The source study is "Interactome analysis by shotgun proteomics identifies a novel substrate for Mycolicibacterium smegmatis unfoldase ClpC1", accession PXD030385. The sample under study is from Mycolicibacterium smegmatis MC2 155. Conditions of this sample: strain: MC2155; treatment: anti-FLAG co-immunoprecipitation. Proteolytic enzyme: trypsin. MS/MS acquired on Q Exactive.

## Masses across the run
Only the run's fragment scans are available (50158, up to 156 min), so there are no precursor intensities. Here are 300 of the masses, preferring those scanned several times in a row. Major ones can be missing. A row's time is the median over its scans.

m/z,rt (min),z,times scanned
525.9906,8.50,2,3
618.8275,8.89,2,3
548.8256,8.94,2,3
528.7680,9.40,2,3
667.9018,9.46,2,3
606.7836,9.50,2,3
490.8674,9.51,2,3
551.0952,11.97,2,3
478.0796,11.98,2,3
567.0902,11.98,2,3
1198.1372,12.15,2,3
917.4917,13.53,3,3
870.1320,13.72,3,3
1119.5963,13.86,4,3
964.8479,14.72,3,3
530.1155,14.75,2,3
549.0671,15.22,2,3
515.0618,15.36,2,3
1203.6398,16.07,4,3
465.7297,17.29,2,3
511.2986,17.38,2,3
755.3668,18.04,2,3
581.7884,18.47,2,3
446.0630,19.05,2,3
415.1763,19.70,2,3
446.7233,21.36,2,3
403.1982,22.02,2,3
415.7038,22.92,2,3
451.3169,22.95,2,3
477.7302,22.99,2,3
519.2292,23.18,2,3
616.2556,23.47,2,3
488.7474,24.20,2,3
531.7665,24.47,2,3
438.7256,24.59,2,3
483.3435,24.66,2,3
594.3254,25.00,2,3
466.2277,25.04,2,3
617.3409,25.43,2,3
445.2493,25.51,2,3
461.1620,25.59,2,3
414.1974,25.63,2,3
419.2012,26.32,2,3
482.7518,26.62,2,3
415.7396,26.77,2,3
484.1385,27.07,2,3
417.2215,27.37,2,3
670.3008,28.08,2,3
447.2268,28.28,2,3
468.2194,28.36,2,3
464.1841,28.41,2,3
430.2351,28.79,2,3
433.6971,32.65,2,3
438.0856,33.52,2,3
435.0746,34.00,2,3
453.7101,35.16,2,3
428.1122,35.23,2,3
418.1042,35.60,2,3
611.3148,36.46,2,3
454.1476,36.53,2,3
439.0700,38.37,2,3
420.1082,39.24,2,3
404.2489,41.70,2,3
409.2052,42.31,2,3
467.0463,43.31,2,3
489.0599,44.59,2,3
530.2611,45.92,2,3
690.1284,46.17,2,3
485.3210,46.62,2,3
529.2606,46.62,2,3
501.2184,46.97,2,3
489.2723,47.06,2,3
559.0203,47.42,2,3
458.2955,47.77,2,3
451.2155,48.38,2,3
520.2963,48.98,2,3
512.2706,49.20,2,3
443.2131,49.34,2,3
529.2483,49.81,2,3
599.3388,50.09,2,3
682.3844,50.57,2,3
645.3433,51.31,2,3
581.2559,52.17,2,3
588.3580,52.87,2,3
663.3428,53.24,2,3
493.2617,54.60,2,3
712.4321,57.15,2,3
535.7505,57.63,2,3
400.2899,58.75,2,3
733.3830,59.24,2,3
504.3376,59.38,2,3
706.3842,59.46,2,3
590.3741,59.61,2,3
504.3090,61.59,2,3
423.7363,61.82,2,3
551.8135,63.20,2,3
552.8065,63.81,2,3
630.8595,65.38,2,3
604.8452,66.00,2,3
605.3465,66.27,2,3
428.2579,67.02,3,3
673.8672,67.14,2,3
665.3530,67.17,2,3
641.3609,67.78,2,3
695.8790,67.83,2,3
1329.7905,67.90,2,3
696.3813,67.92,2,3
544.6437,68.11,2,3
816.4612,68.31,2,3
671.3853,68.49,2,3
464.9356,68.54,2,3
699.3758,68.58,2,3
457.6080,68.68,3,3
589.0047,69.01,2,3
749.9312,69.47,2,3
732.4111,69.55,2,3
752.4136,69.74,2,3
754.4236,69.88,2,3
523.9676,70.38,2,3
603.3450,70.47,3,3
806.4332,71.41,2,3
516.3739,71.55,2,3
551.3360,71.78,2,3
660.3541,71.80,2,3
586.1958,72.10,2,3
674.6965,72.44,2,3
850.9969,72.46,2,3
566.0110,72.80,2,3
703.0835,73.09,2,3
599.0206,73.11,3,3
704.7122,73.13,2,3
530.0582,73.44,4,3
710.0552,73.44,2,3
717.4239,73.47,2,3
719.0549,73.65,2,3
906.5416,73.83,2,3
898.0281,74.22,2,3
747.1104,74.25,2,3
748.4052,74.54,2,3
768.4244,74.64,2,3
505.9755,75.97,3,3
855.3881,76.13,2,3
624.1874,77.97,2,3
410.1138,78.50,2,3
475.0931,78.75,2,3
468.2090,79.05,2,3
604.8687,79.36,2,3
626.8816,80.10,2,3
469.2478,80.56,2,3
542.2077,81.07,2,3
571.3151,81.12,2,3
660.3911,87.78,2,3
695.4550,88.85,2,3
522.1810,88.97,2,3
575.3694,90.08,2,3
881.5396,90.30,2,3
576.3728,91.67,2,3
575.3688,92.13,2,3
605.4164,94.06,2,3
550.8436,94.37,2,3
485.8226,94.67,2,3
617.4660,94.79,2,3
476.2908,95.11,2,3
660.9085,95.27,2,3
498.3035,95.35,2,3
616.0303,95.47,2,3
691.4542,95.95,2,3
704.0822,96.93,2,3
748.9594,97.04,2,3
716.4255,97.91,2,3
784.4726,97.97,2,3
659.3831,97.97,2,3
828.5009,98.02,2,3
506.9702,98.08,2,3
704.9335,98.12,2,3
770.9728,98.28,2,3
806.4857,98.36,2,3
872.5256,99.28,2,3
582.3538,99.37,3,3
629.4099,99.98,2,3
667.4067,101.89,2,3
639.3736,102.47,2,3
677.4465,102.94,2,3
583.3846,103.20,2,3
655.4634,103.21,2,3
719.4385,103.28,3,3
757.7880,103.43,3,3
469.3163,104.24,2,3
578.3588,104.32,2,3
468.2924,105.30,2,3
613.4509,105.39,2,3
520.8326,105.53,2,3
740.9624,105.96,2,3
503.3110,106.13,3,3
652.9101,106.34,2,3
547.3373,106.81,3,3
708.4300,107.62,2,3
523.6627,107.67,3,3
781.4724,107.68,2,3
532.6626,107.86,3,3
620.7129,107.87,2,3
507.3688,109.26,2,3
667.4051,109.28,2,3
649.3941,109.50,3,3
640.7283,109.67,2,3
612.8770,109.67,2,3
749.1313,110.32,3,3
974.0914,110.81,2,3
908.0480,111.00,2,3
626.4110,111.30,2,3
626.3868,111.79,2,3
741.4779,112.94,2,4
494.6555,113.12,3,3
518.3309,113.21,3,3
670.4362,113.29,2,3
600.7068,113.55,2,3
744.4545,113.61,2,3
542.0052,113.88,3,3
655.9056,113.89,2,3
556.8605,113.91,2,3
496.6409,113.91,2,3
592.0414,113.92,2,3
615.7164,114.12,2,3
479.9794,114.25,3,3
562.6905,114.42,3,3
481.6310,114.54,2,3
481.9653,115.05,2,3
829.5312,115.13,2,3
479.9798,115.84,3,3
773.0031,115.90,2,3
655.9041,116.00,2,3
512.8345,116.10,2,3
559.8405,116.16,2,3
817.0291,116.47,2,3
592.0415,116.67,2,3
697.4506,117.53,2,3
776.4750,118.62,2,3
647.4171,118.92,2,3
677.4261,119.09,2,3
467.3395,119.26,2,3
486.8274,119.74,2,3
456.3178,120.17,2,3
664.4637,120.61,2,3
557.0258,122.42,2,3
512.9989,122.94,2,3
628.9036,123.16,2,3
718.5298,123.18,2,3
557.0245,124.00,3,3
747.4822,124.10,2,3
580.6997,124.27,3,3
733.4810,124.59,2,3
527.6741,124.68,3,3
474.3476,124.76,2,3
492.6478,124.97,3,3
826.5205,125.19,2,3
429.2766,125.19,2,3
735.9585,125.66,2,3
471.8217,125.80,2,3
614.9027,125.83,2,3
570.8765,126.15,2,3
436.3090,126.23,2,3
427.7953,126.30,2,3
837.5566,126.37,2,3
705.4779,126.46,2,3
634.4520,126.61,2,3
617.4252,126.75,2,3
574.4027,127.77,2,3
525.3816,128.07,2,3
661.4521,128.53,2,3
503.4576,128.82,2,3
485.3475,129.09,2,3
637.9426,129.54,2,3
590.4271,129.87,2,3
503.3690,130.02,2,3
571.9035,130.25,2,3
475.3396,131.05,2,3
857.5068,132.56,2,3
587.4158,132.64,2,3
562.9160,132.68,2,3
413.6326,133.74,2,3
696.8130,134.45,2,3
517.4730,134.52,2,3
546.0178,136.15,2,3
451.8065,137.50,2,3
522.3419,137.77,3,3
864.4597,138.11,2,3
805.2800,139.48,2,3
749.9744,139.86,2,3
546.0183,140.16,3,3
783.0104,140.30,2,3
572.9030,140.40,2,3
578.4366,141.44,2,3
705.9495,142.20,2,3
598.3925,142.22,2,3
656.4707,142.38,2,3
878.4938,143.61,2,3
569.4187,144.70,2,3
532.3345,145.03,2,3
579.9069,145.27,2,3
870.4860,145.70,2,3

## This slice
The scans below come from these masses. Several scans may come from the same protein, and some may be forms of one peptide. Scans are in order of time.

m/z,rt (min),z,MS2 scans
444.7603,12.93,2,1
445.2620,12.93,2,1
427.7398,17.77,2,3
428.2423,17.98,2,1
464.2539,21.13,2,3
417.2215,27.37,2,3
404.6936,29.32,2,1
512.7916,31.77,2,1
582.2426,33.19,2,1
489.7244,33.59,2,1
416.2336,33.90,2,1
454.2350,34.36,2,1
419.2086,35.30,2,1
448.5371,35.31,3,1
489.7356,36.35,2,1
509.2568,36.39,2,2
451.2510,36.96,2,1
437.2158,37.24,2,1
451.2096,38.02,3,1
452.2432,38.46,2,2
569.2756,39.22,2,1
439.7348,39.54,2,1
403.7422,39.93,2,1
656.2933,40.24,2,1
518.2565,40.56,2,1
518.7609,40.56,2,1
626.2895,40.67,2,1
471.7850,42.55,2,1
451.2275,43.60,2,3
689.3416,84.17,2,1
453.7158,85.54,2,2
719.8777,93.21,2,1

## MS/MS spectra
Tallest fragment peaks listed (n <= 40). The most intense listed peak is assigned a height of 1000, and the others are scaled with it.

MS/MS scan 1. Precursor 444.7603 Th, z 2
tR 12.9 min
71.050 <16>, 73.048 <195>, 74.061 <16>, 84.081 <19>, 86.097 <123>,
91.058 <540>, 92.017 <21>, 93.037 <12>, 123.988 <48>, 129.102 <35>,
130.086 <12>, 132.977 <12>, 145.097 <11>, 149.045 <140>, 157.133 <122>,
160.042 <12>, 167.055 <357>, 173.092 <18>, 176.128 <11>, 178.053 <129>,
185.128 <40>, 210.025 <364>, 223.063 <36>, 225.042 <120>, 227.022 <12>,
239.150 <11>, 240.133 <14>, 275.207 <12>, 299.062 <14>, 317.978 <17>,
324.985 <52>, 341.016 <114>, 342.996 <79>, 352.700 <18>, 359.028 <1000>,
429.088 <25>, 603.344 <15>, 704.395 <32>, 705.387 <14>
Match: ALTAEQKK
ID confidence: 45%
Source protein: Small ribosomal subunit protein uS15 (rpsO, A0QVQ3), if the peptide is right
Identified fragments: 275.207 (y2); 603.344 (y5); 704.395 (y6); 352.700 (y6 2+); 185.128 (b2); 129.102 (y1-H2O); 130.086 (y1-NH3); 157.133 (a2); 74.061 (imm T); 84.081 (imm K-NH3); 86.097 (imm L/I)

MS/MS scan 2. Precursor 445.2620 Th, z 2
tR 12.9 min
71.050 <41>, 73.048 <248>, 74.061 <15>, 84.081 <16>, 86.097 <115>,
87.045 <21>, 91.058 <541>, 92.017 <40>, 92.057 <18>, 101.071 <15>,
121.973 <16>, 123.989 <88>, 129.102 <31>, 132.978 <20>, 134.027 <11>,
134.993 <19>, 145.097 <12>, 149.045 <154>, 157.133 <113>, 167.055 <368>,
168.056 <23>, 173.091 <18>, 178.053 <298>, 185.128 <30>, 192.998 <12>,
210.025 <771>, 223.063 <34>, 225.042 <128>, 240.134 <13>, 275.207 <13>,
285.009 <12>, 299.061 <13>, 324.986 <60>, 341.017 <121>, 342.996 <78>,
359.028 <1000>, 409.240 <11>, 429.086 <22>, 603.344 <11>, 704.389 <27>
Match: ALTAEQKK as its M+1 isotope
ID confidence: 60%
Source protein: Small ribosomal subunit protein uS15 (rpsO, A0QVQ3), if the peptide is right
Identified fragments: 275.207 (y2); 603.344 (y5); 704.389 (y6); 409.240 (y7 2+); 185.128 (b2); 129.102 (y1-H2O); 157.133 (a2); 74.061 (imm T); 84.081 (imm K-NH3); 86.097 (imm L/I); 101.071 (imm Q)

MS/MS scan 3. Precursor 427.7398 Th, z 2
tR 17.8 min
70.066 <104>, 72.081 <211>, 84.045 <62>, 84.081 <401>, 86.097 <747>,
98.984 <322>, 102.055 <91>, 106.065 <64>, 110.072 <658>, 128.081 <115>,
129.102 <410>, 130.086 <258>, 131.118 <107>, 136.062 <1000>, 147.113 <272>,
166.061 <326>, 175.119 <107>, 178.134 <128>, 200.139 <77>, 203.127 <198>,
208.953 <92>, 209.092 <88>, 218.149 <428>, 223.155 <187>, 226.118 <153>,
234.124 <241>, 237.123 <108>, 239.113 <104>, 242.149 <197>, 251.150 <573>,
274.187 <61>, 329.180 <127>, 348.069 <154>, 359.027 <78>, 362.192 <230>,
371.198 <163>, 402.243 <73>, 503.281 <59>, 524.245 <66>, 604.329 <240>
Match: LHTGVEAK
ID confidence: 90%
Source protein: Large ribosomal subunit protein bL9 (rplI, A0R7F6)
Identified fragments: 147.113 (y1); 218.149 (y2); 503.281 (y5); 604.329 (y6); 371.198 (y7 2+); 251.150 (b2); 129.102 (y1-H2O); 130.086 (y1-NH3); 200.139 (y2-H2O); 329.180 (y3-H2O); 362.192 (y7-H2O 2+); 223.155 (a2); 239.113 (int. HT); 72.081 (imm V); 84.045 (imm E-H2O); 84.081 (imm K-NH3); 86.097 (imm L/I); 102.055 (imm E); 110.072 (imm H)

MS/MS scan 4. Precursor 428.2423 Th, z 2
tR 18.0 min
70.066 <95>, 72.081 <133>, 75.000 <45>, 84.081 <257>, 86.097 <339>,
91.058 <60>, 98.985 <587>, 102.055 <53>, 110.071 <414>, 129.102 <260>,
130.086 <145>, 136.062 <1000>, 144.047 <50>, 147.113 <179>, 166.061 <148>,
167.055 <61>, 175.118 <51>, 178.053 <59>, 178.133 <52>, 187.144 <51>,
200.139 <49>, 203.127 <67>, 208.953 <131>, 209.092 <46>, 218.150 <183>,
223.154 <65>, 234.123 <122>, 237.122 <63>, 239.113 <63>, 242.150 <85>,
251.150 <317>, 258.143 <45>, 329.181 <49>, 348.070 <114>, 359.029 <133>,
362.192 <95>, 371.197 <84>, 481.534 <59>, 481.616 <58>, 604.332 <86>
Match: LHTGVEAK as its M+1 isotope
ID confidence: 98%
Source protein: Large ribosomal subunit protein bL9 (rplI, A0R7F6)
Identified fragments: 147.113 (y1); 218.150 (y2); 604.332 (y6); 371.197 (y7 2+); 251.150 (b2); 129.102 (y1-H2O); 130.086 (y1-NH3); 200.139 (y2-H2O); 329.181 (y3-H2O); 362.192 (y7-H2O 2+); 223.154 (a2); 258.143 (int. TGV); 72.081 (imm V); 84.081 (imm K-NH3); 86.097 (imm L/I); 102.055 (imm E); 110.071 (imm H)

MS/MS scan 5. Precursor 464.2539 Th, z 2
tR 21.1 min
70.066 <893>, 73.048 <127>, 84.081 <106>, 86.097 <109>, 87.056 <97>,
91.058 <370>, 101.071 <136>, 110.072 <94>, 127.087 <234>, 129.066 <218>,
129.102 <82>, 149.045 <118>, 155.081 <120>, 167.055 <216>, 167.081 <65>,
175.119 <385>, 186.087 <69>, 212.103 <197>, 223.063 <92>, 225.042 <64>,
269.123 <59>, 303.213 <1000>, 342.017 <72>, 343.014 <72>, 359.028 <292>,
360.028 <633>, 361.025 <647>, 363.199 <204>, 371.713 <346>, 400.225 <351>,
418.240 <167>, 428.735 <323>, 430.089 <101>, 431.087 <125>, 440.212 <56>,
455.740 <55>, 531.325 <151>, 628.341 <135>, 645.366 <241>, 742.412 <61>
Match: AGGPNLDKR
ID confidence: 99%
Source protein: Large ribosomal subunit protein bL9 (rplI, A0R7F6)
Identified fragments: 175.119 (y1); 303.213 (y2); 418.240 (y3); 531.325 (y4); 645.366 (y5); 742.412 (y6); 371.713 (y6 2+); 400.225 (y7 2+); 428.735 (y8 2+); 129.066 (b2); 186.087 (b3); 628.341 (y5-NH3); 363.199 (y6-NH3 2+); 101.071 (a2); 455.740 (p-NH3 2+); 127.087 (int. GP-CO); 155.081 (int. GP); 212.103 (int. PN); 269.123 (int. GPN); 440.212 (int. PNLD); 70.066 (imm P); 84.081 (imm K-NH3); 86.097 (imm L/I); 87.056 (imm N)

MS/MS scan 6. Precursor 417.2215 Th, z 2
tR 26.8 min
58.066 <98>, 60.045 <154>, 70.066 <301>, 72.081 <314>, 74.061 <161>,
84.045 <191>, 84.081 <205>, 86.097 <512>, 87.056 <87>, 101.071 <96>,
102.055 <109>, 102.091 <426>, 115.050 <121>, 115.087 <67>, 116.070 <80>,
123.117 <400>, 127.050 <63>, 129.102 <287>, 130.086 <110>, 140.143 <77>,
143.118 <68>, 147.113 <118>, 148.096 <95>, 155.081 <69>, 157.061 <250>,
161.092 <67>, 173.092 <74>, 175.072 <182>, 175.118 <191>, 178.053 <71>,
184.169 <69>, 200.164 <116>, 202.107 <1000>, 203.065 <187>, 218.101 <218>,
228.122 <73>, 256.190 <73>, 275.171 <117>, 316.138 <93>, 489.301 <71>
Match: SDAATLGAK
ID confidence: 65%
Source protein: Glutamyl-tRNA(Gln) amidotransferase subunit A (gatA, I7FB57), if the peptide is right
Identified fragments: 147.113 (y1); 275.171 (y3); 489.301 (y5); 203.065 (b2); 129.102 (y1-H2O); 130.086 (y1-NH3); 60.045 (a1); 175.072 (a2); 74.061 (imm T); 84.081 (imm K-NH3); 86.097 (imm L/I)

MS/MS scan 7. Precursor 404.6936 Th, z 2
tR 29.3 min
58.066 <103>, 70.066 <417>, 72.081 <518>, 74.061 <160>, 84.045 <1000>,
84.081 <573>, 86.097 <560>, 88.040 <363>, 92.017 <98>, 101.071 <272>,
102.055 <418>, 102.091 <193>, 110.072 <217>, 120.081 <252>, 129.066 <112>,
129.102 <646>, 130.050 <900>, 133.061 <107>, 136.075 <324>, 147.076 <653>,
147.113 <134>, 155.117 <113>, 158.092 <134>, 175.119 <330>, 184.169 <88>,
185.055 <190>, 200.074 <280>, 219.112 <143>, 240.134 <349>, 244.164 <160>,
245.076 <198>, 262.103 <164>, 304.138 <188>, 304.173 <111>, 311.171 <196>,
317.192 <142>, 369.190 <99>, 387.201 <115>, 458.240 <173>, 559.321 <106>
Match: EKFAADQ
ID confidence: 40%
Source protein: Meromycolate extension acyl carrier protein (acpM, A0R0B3), if the peptide is right
Identified fragments: 147.076 (y1); 262.103 (y2); 129.066 (y1-H2O); 130.050 (y1-NH3); 245.076 (y2-NH3); 240.134 (b2-H2O); 387.201 (b3-H2O); 458.240 (b4-H2O); 102.055 (a1); 84.045 (imm E-H2O); 84.081 (imm K-NH3); 88.040 (imm D); 101.071 (imm Q); 120.081 (imm F)

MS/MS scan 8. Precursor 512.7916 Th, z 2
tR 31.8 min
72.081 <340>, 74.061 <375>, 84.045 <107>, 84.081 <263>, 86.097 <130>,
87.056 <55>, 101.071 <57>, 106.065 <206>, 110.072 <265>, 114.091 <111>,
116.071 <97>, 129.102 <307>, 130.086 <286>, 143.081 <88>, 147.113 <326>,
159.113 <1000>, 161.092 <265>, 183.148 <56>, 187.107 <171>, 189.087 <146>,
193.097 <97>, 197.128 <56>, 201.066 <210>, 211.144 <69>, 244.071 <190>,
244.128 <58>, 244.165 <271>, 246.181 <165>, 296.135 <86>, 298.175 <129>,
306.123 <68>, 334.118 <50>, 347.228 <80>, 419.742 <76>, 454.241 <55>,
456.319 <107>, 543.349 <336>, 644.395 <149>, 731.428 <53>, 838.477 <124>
Match: SVGTHPVTVK
ID confidence: 98%
Source protein: Large ribosomal subunit protein bL9 (rplI, A0R7F6)
Identified fragments: 147.113 (y1); 246.181 (y2); 347.228 (y3); 543.349 (y5); 838.477 (y8); 419.742 (y8 2+); 187.107 (b2); 244.128 (b3); 129.102 (y1-H2O); 130.086 (y1-NH3); 159.113 (a2); 197.128 (int. PV); 296.135 (int. GTH); 298.175 (int. PVT); 72.081 (imm V); 74.061 (imm T); 84.081 (imm K-NH3); 110.072 (imm H)

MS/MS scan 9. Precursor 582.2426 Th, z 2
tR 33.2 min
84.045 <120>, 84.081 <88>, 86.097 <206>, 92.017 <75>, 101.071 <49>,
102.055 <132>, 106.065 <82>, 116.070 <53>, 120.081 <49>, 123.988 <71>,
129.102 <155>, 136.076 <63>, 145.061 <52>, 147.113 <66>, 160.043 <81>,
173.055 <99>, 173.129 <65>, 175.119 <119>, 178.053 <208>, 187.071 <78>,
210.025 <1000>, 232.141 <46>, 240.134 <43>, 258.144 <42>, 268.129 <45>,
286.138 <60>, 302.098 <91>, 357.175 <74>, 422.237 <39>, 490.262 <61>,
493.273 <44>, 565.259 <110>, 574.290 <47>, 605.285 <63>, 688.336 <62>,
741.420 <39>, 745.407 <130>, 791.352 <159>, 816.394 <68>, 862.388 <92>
Match: DGEAGEDEVSR
ID confidence: 99%
Source protein: Ribosome-recycling factor (frr, A0QVE0)
Identified fragments: 175.119 (y1); 490.262 (y4); 605.285 (y5); 791.352 (y7); 862.388 (y8); 173.055 (b2); 302.098 (b3); 145.061 (a2); 84.045 (imm E-H2O); 102.055 (imm E)

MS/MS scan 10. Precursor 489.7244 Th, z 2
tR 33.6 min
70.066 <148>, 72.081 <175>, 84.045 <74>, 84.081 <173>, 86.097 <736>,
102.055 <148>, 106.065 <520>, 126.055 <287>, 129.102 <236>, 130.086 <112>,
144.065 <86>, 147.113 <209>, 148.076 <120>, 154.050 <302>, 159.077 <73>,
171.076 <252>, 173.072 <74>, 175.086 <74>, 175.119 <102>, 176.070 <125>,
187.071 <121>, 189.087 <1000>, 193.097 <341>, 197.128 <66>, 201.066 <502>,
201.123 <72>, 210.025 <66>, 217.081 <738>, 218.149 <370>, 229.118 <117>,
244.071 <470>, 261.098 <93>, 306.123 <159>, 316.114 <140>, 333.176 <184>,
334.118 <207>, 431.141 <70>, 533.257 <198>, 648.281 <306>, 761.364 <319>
Match: SELDAEDAK as its M+1 isotope
ID confidence: 99%
Source protein: Cytidine deaminase (MSMEG_4494, A0R0S8)
Identified fragments: 147.113 (y1); 218.149 (y2); 333.176 (y3); 533.257 (y5); 648.281 (y6); 761.364 (y7); 217.081 (b2); 129.102 (y1-H2O); 130.086 (y1-NH3); 201.123 (y2-NH3); 189.087 (a2); 159.077 (int. DA-CO); 187.071 (int. DA); 229.118 (int. LD); 316.114 (int. DAE); 431.141 (int. DAED); 84.045 (imm E-H2O); 84.081 (imm K-NH3); 86.097 (imm L/I); 102.055 (imm E)

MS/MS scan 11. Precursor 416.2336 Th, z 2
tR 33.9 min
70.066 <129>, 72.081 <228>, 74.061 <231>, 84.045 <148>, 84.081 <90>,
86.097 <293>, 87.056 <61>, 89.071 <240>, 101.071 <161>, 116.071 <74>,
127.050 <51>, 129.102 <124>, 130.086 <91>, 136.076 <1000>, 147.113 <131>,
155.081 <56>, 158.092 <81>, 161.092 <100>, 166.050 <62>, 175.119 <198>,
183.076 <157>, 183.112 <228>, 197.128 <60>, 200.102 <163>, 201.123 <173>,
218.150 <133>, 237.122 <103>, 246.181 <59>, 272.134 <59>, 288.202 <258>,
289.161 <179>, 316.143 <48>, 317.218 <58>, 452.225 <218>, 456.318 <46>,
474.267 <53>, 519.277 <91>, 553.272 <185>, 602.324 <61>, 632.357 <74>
Match: AQISDVAK
ID confidence: 99%
Source protein: MaoC-like dehydratase (MSMEI_2149, I7G7I0)
Identified fragments: 147.113 (y1); 218.150 (y2); 317.218 (y3); 519.277 (y5); 632.357 (y6); 200.102 (b2); 129.102 (y1-H2O); 130.086 (y1-NH3); 201.123 (y2-NH3); 183.076 (b2-NH3); 72.081 (imm V); 84.045 (imm Q-NH3); 84.081 (imm K-NH3); 86.097 (imm L/I); 101.071 (imm Q)

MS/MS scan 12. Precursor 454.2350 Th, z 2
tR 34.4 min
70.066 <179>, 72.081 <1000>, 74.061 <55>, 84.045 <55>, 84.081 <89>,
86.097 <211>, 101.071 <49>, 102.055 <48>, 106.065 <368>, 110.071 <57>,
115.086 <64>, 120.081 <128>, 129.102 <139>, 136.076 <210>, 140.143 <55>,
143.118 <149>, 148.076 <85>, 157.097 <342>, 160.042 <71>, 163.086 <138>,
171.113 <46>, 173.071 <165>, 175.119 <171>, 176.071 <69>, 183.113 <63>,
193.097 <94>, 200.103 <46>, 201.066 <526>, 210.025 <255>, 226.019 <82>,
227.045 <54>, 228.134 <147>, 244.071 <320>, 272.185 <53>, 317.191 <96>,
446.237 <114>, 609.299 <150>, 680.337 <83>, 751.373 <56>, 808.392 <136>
Match: VGAAYEAAR
ID confidence: 99%
Source protein: Glutamyl-tRNA(Gln) amidotransferase subunit A (gatA, I7FB57)
Identified fragments: 175.119 (y1); 317.191 (y3); 446.237 (y4); 609.299 (y5); 680.337 (y6); 751.373 (y7); 808.392 (y8); 157.097 (b2); 228.134 (b3); 129.102 (a2); 200.103 (int. GAA); 72.081 (imm V); 84.045 (imm E-H2O); 102.055 (imm E); 136.076 (imm Y)

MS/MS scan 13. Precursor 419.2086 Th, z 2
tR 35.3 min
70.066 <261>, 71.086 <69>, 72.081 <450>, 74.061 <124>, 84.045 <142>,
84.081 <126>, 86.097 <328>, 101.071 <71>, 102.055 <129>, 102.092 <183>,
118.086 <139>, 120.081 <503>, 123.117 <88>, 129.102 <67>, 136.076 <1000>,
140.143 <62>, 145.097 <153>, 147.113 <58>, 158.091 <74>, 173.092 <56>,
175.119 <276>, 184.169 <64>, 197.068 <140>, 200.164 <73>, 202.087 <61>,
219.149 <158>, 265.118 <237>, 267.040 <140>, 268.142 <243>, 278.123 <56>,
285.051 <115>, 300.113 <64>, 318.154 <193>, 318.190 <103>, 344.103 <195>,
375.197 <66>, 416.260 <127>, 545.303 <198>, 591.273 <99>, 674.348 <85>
Match: YEEAGIR
ID confidence: 95%
Source protein: Acetaldehyde dehydrogenase 2 (mhpF, A0R4S7)
Identified fragments: 175.119 (y1); 416.260 (y4); 545.303 (y5); 674.348 (y6); 158.091 (y1-NH3); 265.118 (a2); 84.045 (imm E-H2O); 86.097 (imm L/I); 102.055 (imm E); 136.076 (imm Y)

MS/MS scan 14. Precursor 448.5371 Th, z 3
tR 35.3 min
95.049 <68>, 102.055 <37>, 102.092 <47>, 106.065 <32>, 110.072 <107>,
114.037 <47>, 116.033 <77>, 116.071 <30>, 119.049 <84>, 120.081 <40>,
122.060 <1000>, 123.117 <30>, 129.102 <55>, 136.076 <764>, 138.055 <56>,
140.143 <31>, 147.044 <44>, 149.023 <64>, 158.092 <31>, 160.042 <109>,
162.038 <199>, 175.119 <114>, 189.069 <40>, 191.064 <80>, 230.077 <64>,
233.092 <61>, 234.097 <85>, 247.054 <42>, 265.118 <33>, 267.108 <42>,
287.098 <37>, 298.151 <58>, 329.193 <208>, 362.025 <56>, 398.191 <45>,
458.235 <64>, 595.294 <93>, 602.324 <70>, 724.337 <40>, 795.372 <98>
Match: YNDGVAEHEPGR
ID confidence: 98%
Source protein: Ribosome hibernation promoting factor (hpf, A0QTK6)
Identified fragments: 175.119 (y1); 329.193 (y3); 458.235 (y4); 595.294 (y5); 298.151 (y5 2+); 724.337 (y6); 795.372 (y7); 398.191 (y7 2+); 158.092 (y1-NH3); 287.098 (int. NDG); 102.055 (imm E); 110.072 (imm H); 136.076 (imm Y)

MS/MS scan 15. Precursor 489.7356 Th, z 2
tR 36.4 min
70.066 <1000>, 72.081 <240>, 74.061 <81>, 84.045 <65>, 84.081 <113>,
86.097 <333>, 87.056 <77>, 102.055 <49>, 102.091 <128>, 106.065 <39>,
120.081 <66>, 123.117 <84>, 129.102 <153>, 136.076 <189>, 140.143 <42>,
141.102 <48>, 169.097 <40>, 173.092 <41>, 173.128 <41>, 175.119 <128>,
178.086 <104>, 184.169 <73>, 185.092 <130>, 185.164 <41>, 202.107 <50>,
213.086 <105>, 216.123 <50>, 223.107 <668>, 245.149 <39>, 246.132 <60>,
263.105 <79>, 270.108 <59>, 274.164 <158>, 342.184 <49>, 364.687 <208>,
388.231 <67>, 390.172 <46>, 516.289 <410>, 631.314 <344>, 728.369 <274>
Match: SYPDGAGGVR
ID confidence: 99%
Source protein: Trehalose import ATP-binding protein SugC (sugC, I7FJ82)
Identified fragments: 175.119 (y1); 388.231 (y4); 516.289 (y6); 631.314 (y7); 728.369 (y8); 364.687 (y8 2+); 223.107 (a2); 185.092 (int. PD-CO); 213.086 (int. PD); 270.108 (int. PDG); 70.066 (imm P); 72.081 (imm V); 136.076 (imm Y)

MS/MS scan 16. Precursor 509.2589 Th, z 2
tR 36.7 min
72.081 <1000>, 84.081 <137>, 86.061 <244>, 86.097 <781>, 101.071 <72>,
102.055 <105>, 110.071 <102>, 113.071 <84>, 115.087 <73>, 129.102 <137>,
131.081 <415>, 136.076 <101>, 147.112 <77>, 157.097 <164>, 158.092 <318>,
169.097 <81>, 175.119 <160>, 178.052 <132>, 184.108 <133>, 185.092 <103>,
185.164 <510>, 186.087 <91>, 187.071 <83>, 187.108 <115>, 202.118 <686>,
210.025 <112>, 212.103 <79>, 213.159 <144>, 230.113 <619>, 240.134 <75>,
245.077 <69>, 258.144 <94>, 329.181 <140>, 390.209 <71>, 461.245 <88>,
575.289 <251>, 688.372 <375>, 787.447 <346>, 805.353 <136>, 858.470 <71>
Match: VLEDEGVEK
ID confidence: 85%
Source protein: Transaldolase (tal, A0QWX9)
Identified fragments: 147.112 (y1); 805.353 (y7); 213.159 (b2); 129.102 (y1-H2O); 258.144 (y2-H2O); 185.164 (a2); 72.081 (imm V); 84.081 (imm K-NH3); 86.097 (imm L/I); 102.055 (imm E)

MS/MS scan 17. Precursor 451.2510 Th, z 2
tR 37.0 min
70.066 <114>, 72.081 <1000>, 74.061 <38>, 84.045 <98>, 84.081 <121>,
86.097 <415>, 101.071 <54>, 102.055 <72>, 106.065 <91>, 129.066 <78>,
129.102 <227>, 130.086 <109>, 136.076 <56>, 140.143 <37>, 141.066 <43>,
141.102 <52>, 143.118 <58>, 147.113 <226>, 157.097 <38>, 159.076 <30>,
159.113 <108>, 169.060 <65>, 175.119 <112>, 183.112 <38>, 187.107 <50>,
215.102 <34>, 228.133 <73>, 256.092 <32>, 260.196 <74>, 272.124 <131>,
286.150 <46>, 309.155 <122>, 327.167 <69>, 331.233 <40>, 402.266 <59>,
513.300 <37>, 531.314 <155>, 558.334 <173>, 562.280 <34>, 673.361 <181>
Match: AGVDGVVQR as its M+1 isotope
ID confidence: 98%
Source protein: Dihydroxyacetone kinase, subunit L (MSMEI_2074, I7FAG7)
Identified fragments: 175.119 (y1); 558.334 (y5); 673.361 (y6); 129.066 (b2); 228.133 (b3); 286.150 (y2-NH3); 101.071 (a2); 272.124 (int. GVD); 72.081 (imm V); 84.045 (imm Q-NH3)

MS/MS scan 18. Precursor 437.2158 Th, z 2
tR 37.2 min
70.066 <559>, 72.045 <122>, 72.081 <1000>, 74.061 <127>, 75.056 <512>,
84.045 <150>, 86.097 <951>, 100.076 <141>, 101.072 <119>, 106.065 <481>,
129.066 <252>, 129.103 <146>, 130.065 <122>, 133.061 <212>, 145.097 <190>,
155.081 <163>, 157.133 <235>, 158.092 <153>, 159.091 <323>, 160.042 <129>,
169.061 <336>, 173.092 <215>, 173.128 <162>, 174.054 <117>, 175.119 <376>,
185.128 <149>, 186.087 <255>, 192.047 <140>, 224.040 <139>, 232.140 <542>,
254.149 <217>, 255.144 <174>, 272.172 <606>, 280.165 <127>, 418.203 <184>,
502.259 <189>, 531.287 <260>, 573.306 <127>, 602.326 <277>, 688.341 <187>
Match: GQWTEPR
ID confidence: 95%
Source protein: Glycine--tRNA ligase (glyS, A0R0R9)
Identified fragments: 175.119 (y1); 272.172 (y2); 502.259 (y4); 688.341 (y5); 186.087 (b2); 255.144 (y2-NH3); 169.061 (b2-NH3); 158.092 (a2); 70.066 (imm P); 74.061 (imm T); 84.045 (imm E-H2O); 101.072 (imm Q); 159.091 (imm W)

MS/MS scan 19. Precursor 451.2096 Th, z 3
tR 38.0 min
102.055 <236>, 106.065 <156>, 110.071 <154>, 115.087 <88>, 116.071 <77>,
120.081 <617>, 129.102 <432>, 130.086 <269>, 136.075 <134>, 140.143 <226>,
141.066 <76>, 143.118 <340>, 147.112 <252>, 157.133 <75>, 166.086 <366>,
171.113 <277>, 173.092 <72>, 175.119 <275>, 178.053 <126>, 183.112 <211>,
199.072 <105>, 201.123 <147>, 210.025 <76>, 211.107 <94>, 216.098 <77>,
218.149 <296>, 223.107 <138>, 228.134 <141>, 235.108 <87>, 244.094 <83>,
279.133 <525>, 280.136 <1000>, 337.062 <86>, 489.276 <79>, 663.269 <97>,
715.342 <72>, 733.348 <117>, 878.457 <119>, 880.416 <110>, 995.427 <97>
Match: LNEDFEDRDAK
ID confidence: 99%
Source protein: Alkyl hydroperoxide reductase C (MSMEG_4891, A0R1V9)
Identified fragments: 147.112 (y1); 218.149 (y2); 489.276 (y4); 733.348 (y6); 880.416 (y7); 228.134 (b2); 129.102 (y1-H2O); 130.086 (y1-NH3); 201.123 (y2-NH3); 715.342 (y6-H2O); 211.107 (b2-NH3); 102.055 (imm E); 120.081 (imm F)

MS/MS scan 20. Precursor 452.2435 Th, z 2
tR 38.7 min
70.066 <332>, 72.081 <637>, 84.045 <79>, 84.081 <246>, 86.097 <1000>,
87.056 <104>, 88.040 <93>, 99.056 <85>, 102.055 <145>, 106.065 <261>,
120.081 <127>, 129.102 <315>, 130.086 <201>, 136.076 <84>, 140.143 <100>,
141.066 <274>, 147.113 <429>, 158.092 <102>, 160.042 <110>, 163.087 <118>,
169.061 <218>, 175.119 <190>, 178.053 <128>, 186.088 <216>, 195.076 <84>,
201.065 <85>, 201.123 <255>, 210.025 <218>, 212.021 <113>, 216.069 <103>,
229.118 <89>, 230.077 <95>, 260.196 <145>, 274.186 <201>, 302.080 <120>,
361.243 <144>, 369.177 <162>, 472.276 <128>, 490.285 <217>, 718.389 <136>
Match: ANDIETLK
ID confidence: 99%
Source protein: Elongation factor Ts (tsf, A0QVB9)
Identified fragments: 147.113 (y1); 260.196 (y2); 361.243 (y3); 490.285 (y4); 718.389 (y6); 186.088 (b2); 129.102 (y1-H2O); 130.086 (y1-NH3); 472.276 (y4-H2O); 169.061 (b2-NH3); 158.092 (a2); 84.045 (imm E-H2O); 84.081 (imm K-NH3); 86.097 (imm L/I); 87.056 (imm N); 88.040 (imm D); 102.055 (imm E)

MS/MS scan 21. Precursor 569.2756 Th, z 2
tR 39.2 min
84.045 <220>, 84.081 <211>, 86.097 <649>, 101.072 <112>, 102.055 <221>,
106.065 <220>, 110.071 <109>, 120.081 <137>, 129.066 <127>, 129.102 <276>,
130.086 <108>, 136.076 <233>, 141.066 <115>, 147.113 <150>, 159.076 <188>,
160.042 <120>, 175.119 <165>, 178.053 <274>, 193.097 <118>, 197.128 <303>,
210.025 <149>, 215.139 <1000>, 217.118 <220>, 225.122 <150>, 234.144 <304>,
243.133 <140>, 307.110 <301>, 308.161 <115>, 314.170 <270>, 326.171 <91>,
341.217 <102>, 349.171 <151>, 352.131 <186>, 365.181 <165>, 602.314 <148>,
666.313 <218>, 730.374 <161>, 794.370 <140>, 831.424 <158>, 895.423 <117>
Match: ELTGAGM[+15.9949]LDSK
ID confidence: 99%
Source protein: Elongation factor Ts (tsf, A0QVB9)
Identified fragments: 147.113 (y1); 234.144 (y2); 349.171 (y3); 666.313 (y6); 794.370 (y8); 895.423 (y9); 243.133 (b2); 129.102 (y1-H2O); 130.086 (y1-NH3); 217.118 (y2-NH3); 602.314 (y6-CH4SO); 730.374 (y8-CH4SO); 831.424 (y9-CH4SO); 225.122 (b2-H2O); 326.171 (b3-H2O); 102.055 (a1); 215.139 (a2); 101.072 (int. GA-CO); 129.066 (int. GA); 141.066 (int. TG-H2O); 159.076 (int. TG); 84.045 (imm E-H2O); 84.081 (imm K-NH3); 86.097 (imm L/I)

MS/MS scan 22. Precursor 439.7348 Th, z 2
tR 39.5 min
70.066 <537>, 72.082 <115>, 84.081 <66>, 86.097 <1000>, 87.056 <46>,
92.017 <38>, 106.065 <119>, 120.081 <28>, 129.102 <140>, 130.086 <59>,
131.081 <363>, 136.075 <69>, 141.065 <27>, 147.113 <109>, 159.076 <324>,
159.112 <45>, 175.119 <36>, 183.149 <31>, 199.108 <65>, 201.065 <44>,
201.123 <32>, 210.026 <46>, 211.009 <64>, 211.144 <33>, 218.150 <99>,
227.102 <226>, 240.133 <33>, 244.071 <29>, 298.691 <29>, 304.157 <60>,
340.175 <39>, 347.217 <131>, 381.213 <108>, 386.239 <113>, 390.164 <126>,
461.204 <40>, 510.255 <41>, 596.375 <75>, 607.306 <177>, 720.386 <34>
Match: SALPEYAK
ID confidence: 99%
Source protein: Alkyl hydroperoxide reductase AhpD (ahpD, Q50441)
Identified fragments: 147.113 (y1); 218.150 (y2); 381.213 (y3); 510.255 (y4); 607.306 (y5); 304.157 (y5 2+); 720.386 (y6); 159.076 (b2); 129.102 (y1-H2O); 130.086 (y1-NH3); 201.123 (y2-NH3); 141.065 (b2-H2O); 131.081 (a2); 183.149 (int. LP-CO); 199.108 (int. PE-CO); 211.144 (int. LP); 227.102 (int. PE); 390.164 (int. PEY); 461.204 (int. PEYA); 70.066 (imm P); 84.081 (imm K-NH3); 86.097 (imm L/I); 136.075 (imm Y)

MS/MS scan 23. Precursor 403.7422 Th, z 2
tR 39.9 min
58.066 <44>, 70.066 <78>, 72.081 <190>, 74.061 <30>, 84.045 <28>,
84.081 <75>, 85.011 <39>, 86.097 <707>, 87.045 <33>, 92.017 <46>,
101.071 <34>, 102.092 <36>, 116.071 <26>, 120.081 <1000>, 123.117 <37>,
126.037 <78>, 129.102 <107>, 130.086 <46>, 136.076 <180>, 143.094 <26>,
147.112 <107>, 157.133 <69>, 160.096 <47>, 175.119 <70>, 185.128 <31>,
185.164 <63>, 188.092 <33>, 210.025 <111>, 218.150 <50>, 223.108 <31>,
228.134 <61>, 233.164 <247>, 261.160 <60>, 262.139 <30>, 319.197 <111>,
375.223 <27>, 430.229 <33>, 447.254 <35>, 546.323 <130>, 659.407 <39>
Match: FLVQTAK
ID confidence: 99%
Source protein: ATP-binding protein (MSMEG_1934, A0QTR2)
Identified fragments: 147.112 (y1); 218.150 (y2); 319.197 (y3); 447.254 (y4); 546.323 (y5); 659.407 (y6); 261.160 (b2); 129.102 (y1-H2O); 130.086 (y1-NH3); 430.229 (y4-NH3); 233.164 (a2); 228.134 (int. VQ); 72.081 (imm V); 74.061 (imm T); 84.045 (imm Q-NH3); 84.081 (imm K-NH3); 86.097 (imm L/I); 101.071 (imm Q); 120.081 (imm F)

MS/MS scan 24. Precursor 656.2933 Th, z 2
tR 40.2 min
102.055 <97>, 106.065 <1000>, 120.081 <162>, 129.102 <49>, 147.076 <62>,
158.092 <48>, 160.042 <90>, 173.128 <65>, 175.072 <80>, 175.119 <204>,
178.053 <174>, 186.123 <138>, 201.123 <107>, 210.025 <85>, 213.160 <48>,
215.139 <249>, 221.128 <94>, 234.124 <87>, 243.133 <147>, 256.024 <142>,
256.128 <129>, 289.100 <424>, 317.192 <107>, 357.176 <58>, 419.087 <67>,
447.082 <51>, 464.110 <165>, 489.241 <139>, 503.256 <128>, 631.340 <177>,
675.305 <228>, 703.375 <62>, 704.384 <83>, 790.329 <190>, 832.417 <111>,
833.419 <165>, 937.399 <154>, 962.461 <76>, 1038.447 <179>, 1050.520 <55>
Match: SSVTFDGDEQAR
ID confidence: 99%
Source protein: 3-phosphoshikimate 1-carboxyvinyltransferase (aroA, I7FZ07)
Identified fragments: 175.119 (y1); 503.256 (y4); 675.305 (y6); 790.329 (y7); 937.399 (y8); 1038.447 (y9); 175.072 (b2); 158.092 (y1-NH3); 256.128 (b3-H2O); 357.176 (b4-H2O); 147.076 (a2); 102.055 (imm E); 120.081 (imm F)

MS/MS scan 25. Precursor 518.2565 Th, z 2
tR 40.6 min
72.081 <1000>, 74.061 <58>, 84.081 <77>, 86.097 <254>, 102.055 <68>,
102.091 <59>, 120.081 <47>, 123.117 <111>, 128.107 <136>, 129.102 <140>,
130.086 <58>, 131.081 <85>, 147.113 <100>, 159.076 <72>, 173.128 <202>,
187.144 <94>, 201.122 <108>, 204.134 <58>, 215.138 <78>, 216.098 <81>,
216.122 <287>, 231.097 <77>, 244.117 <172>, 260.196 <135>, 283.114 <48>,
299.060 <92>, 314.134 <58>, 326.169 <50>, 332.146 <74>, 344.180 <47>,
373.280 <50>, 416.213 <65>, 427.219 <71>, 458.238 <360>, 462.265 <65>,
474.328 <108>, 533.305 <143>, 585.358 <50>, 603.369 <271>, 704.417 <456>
Match: ESDGLALSSR as its M+1 isotope
ID confidence: 55%
Lower-ranked matches: SGASWTEIGK 10%
Source protein: Pantothenate synthetase (panC, A0R580), if the peptide is right
Identified fragments, taking the likeliest candidate: 462.265 (y4); 533.305 (y5); 102.055 (a1); 86.097 (imm L/I)

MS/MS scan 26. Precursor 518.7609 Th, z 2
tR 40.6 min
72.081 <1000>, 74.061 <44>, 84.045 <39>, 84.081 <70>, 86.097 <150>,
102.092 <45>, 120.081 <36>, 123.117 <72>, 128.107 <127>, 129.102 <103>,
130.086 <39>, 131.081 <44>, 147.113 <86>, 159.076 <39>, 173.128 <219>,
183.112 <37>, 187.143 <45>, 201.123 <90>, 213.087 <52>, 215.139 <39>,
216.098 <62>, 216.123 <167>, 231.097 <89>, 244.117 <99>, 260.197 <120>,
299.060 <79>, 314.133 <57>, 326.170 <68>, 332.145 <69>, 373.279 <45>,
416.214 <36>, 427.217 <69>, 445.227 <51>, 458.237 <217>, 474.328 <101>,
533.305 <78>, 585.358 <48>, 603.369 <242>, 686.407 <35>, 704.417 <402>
Match: ESDGLALSSR as its M+2 isotope
ID confidence: 55%
Source protein: Pantothenate synthetase (panC, A0R580), if the peptide is right
Identified fragments: 533.305 (y5); 84.045 (imm E-H2O); 86.097 (imm L/I)

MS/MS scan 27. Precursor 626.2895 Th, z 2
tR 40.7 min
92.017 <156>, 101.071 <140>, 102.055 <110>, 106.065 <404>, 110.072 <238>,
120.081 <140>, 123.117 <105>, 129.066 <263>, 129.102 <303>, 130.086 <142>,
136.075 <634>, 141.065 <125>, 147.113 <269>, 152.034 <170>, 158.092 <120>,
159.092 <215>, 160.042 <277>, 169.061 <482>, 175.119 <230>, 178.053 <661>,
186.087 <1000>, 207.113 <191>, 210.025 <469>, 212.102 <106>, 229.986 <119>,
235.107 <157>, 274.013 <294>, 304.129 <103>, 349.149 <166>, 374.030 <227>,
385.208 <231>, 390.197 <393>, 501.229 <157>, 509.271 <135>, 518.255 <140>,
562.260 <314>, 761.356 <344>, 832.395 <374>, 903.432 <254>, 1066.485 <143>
Match: GQYAAGWQGGEK
ID confidence: 99%
Source protein: Glucose-6-phosphate 1-dehydrogenase (zwf, I7G198)
Identified fragments: 147.113 (y1); 390.197 (y4); 518.255 (y5); 761.356 (y7); 832.395 (y8); 903.432 (y9); 1066.485 (y10); 186.087 (b2); 349.149 (b3); 129.102 (y1-H2O); 130.086 (y1-NH3); 501.229 (y5-NH3); 169.061 (b2-NH3); 158.092 (a2); 129.066 (int. AG); 207.113 (int. YA-CO); 235.107 (int. YA); 101.071 (imm Q); 102.055 (imm E); 136.075 (imm Y); 159.092 (imm W)

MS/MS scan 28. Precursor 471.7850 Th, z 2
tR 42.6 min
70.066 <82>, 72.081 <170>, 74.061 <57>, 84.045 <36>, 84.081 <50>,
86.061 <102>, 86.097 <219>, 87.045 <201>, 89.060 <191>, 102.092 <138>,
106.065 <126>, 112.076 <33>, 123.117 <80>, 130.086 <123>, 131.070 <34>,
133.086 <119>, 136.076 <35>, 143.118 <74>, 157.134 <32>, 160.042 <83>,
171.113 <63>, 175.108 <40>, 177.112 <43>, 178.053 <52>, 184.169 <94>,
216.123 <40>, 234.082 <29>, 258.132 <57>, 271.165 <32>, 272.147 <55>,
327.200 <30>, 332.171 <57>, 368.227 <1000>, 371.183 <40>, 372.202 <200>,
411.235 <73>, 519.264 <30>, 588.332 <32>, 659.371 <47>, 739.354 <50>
Match: VAIAAEQLK
ID confidence: 90%
Source protein: Uncharacterized protein (MSMEG_4688, A0R1B1)
Identified fragments: 588.332 (y5); 659.371 (y6); 171.113 (b2); 130.086 (y1-NH3); 143.118 (a2); 72.081 (imm V); 84.045 (imm E-H2O); 84.081 (imm K-NH3); 86.097 (imm L/I)

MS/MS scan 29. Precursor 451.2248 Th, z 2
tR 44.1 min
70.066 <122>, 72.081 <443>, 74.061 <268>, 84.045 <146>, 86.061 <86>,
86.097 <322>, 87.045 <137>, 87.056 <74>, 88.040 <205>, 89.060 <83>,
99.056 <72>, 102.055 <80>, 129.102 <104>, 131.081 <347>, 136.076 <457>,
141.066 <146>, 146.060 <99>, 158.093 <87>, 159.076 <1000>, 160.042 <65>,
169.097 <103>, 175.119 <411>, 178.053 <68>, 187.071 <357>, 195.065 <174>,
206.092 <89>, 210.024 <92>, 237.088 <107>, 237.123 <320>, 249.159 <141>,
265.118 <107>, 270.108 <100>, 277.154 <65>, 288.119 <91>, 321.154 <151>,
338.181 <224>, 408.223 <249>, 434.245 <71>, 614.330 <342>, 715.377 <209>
Match: DATYLYR
ID confidence: 55%
Source protein: Elongation factor P (efp, A0QWR4), if the peptide is right
Identified fragments: 175.119 (y1); 338.181 (y2); 614.330 (y4); 715.377 (y5); 187.071 (b2); 288.119 (b3); 158.093 (y1-NH3); 321.154 (y2-NH3); 270.108 (b3-H2O); 88.040 (a1); 159.076 (a2); 237.123 (int. TY-CO); 249.159 (int. YL-CO); 265.118 (int. TY); 277.154 (int. YL); 74.061 (imm T); 86.097 (imm L/I); 136.076 (imm Y)

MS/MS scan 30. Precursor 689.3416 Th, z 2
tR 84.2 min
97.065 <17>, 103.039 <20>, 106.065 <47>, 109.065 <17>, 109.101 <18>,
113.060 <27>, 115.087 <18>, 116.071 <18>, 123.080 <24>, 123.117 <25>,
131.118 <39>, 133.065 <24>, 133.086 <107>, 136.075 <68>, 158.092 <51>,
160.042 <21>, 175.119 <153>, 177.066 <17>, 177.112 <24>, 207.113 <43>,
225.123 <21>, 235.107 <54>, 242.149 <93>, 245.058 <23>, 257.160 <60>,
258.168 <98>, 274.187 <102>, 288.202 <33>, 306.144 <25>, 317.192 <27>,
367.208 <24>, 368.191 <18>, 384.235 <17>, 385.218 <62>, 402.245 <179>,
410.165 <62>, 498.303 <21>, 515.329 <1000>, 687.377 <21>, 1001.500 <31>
Match: YAAAGGAEAALDAAR
ID confidence: 90%
Source protein: Pantothenate synthetase (panC, A0R580)
Identified fragments: 175.119 (y1); 317.192 (y3); 687.377 (y7); 1001.500 (y11); 235.107 (b2); 306.144 (b3); 158.092 (y1-NH3); 207.113 (a2); 136.075 (imm Y)

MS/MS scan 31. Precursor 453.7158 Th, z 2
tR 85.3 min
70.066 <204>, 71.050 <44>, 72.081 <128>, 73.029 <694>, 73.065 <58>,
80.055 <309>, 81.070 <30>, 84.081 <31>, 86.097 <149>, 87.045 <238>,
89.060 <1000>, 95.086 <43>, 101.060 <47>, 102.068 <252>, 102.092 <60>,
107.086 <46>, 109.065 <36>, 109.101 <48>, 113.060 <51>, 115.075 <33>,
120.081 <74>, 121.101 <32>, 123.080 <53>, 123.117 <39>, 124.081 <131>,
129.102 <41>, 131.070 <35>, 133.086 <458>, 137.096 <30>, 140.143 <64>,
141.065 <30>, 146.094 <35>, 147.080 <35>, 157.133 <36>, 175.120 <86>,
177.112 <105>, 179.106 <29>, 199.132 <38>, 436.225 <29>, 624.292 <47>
Match: ANPGMFNR
ID confidence: 90%
Source protein: Ribosome-recycling factor (frr, A0QVE0)
Identified fragments: 175.120 (y1); 436.225 (y3); 624.292 (y5); 70.066 (imm P); 120.081 (imm F)

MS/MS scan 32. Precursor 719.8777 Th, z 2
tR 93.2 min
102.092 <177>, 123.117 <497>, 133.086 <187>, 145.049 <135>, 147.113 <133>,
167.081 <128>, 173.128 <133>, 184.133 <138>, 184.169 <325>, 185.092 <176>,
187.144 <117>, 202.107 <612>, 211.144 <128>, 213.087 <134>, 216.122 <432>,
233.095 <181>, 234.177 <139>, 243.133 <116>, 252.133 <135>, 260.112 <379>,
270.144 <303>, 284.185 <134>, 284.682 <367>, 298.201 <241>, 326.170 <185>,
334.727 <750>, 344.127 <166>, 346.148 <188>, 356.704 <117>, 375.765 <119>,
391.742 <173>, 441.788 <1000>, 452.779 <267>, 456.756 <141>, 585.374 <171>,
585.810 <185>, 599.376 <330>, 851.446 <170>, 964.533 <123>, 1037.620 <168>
Match: EMTLLELSEFVK
ID confidence: 90%
Source protein: Large ribosomal subunit protein bL12 (rplL, I7G5C1)
Identified fragments: 147.113 (y1); 851.446 (y7); 964.533 (y8); 344.127 (b3-H2O); 233.095 (a2)

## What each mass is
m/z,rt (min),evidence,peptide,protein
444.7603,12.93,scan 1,ALTAEQKK (only a guess),"rpsO, if the peptide is right"
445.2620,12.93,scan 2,ALTAEQKK as its M+1 isotope (uncertain),"rpsO, if the peptide is right"
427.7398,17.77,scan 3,LHTGVEAK,rplI
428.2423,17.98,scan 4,LHTGVEAK as its M+1 isotope,rplI
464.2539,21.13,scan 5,AGGPNLDKR,rplI
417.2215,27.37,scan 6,SDAATLGAK (uncertain),"gatA, if the peptide is right"
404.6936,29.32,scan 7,EKFAADQ (only a guess),"acpM, if the peptide is right"
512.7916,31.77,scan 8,SVGTHPVTVK,rplI
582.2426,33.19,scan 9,DGEAGEDEVSR,frr
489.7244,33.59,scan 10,SELDAEDAK as its M+1 isotope,Cytidine deaminase (A0R0S8)
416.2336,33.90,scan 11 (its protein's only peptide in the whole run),AQISDVAK,MaoC-like dehydratase (I7G7I0) (rests on one peptide)
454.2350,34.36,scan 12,VGAAYEAAR,gatA
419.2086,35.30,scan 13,YEEAGIR,mhpF
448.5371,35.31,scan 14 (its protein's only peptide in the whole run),YNDGVAEHEPGR,hpf (rests on one peptide)
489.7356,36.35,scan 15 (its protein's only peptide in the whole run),SYPDGAGGVR,sugC (rests on one peptide)
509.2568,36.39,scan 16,VLEDEGVEK,tal
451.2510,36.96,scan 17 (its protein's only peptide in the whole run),AGVDGVVQR as its M+1 isotope,"Dihydroxyacetone kinase, subunit L (I7FAG7) (rests on one peptide)"
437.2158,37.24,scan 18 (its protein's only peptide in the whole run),GQWTEPR,glyS (rests on one peptide)
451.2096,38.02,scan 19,LNEDFEDRDAK,MSMEG_4891
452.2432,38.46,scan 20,ANDIETLK,tsf
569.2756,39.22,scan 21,ELTGAGM[+15.9949]LDSK,tsf
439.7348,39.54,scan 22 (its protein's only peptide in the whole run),SALPEYAK,ahpD (rests on one peptide)
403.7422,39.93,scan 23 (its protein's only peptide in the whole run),FLVQTAK,ATP-binding protein (A0QTR2) (rests on one peptide)
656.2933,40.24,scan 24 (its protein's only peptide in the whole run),SSVTFDGDEQAR,aroA (rests on one peptide)
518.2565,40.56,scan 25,ESDGLALSSR as its M+1 isotope (uncertain),"panC, if the peptide is right"
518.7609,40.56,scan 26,ESDGLALSSR as its M+2 isotope (uncertain),"panC, if the peptide is right"
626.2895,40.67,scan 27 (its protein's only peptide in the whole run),GQYAAGWQGGEK,zwf (rests on one peptide)
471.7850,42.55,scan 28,VAIAAEQLK,Uncharacterized protein (A0R1B1)
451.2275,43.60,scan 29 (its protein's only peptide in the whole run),DATYLYR (uncertain),"efp, if the peptide is right (rests on one peptide)"
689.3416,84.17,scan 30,YAAAGGAEAALDAAR,panC
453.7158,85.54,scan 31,ANPGMFNR,frr
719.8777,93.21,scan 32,EMTLLELSEFVK,rplL

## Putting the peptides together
- Scans 3, 4, 5 and 8: 3 peptides of Large ribosomal subunit protein bL9 (rplI, A0R7F6). These scans cover residues 107-115 and 126-143 of its 151 residues.
- Scans 9 and 31: 2 peptides of Ribosome-recycling factor (frr, A0QVE0). These scans cover residues 32-39 and 145-155 of its 185 residues.
- Scans 20 and 21: 2 peptides of Elongation factor Ts (tsf, A0QVB9). These scans cover residues 14-24 and 101-108 of its 275 residues.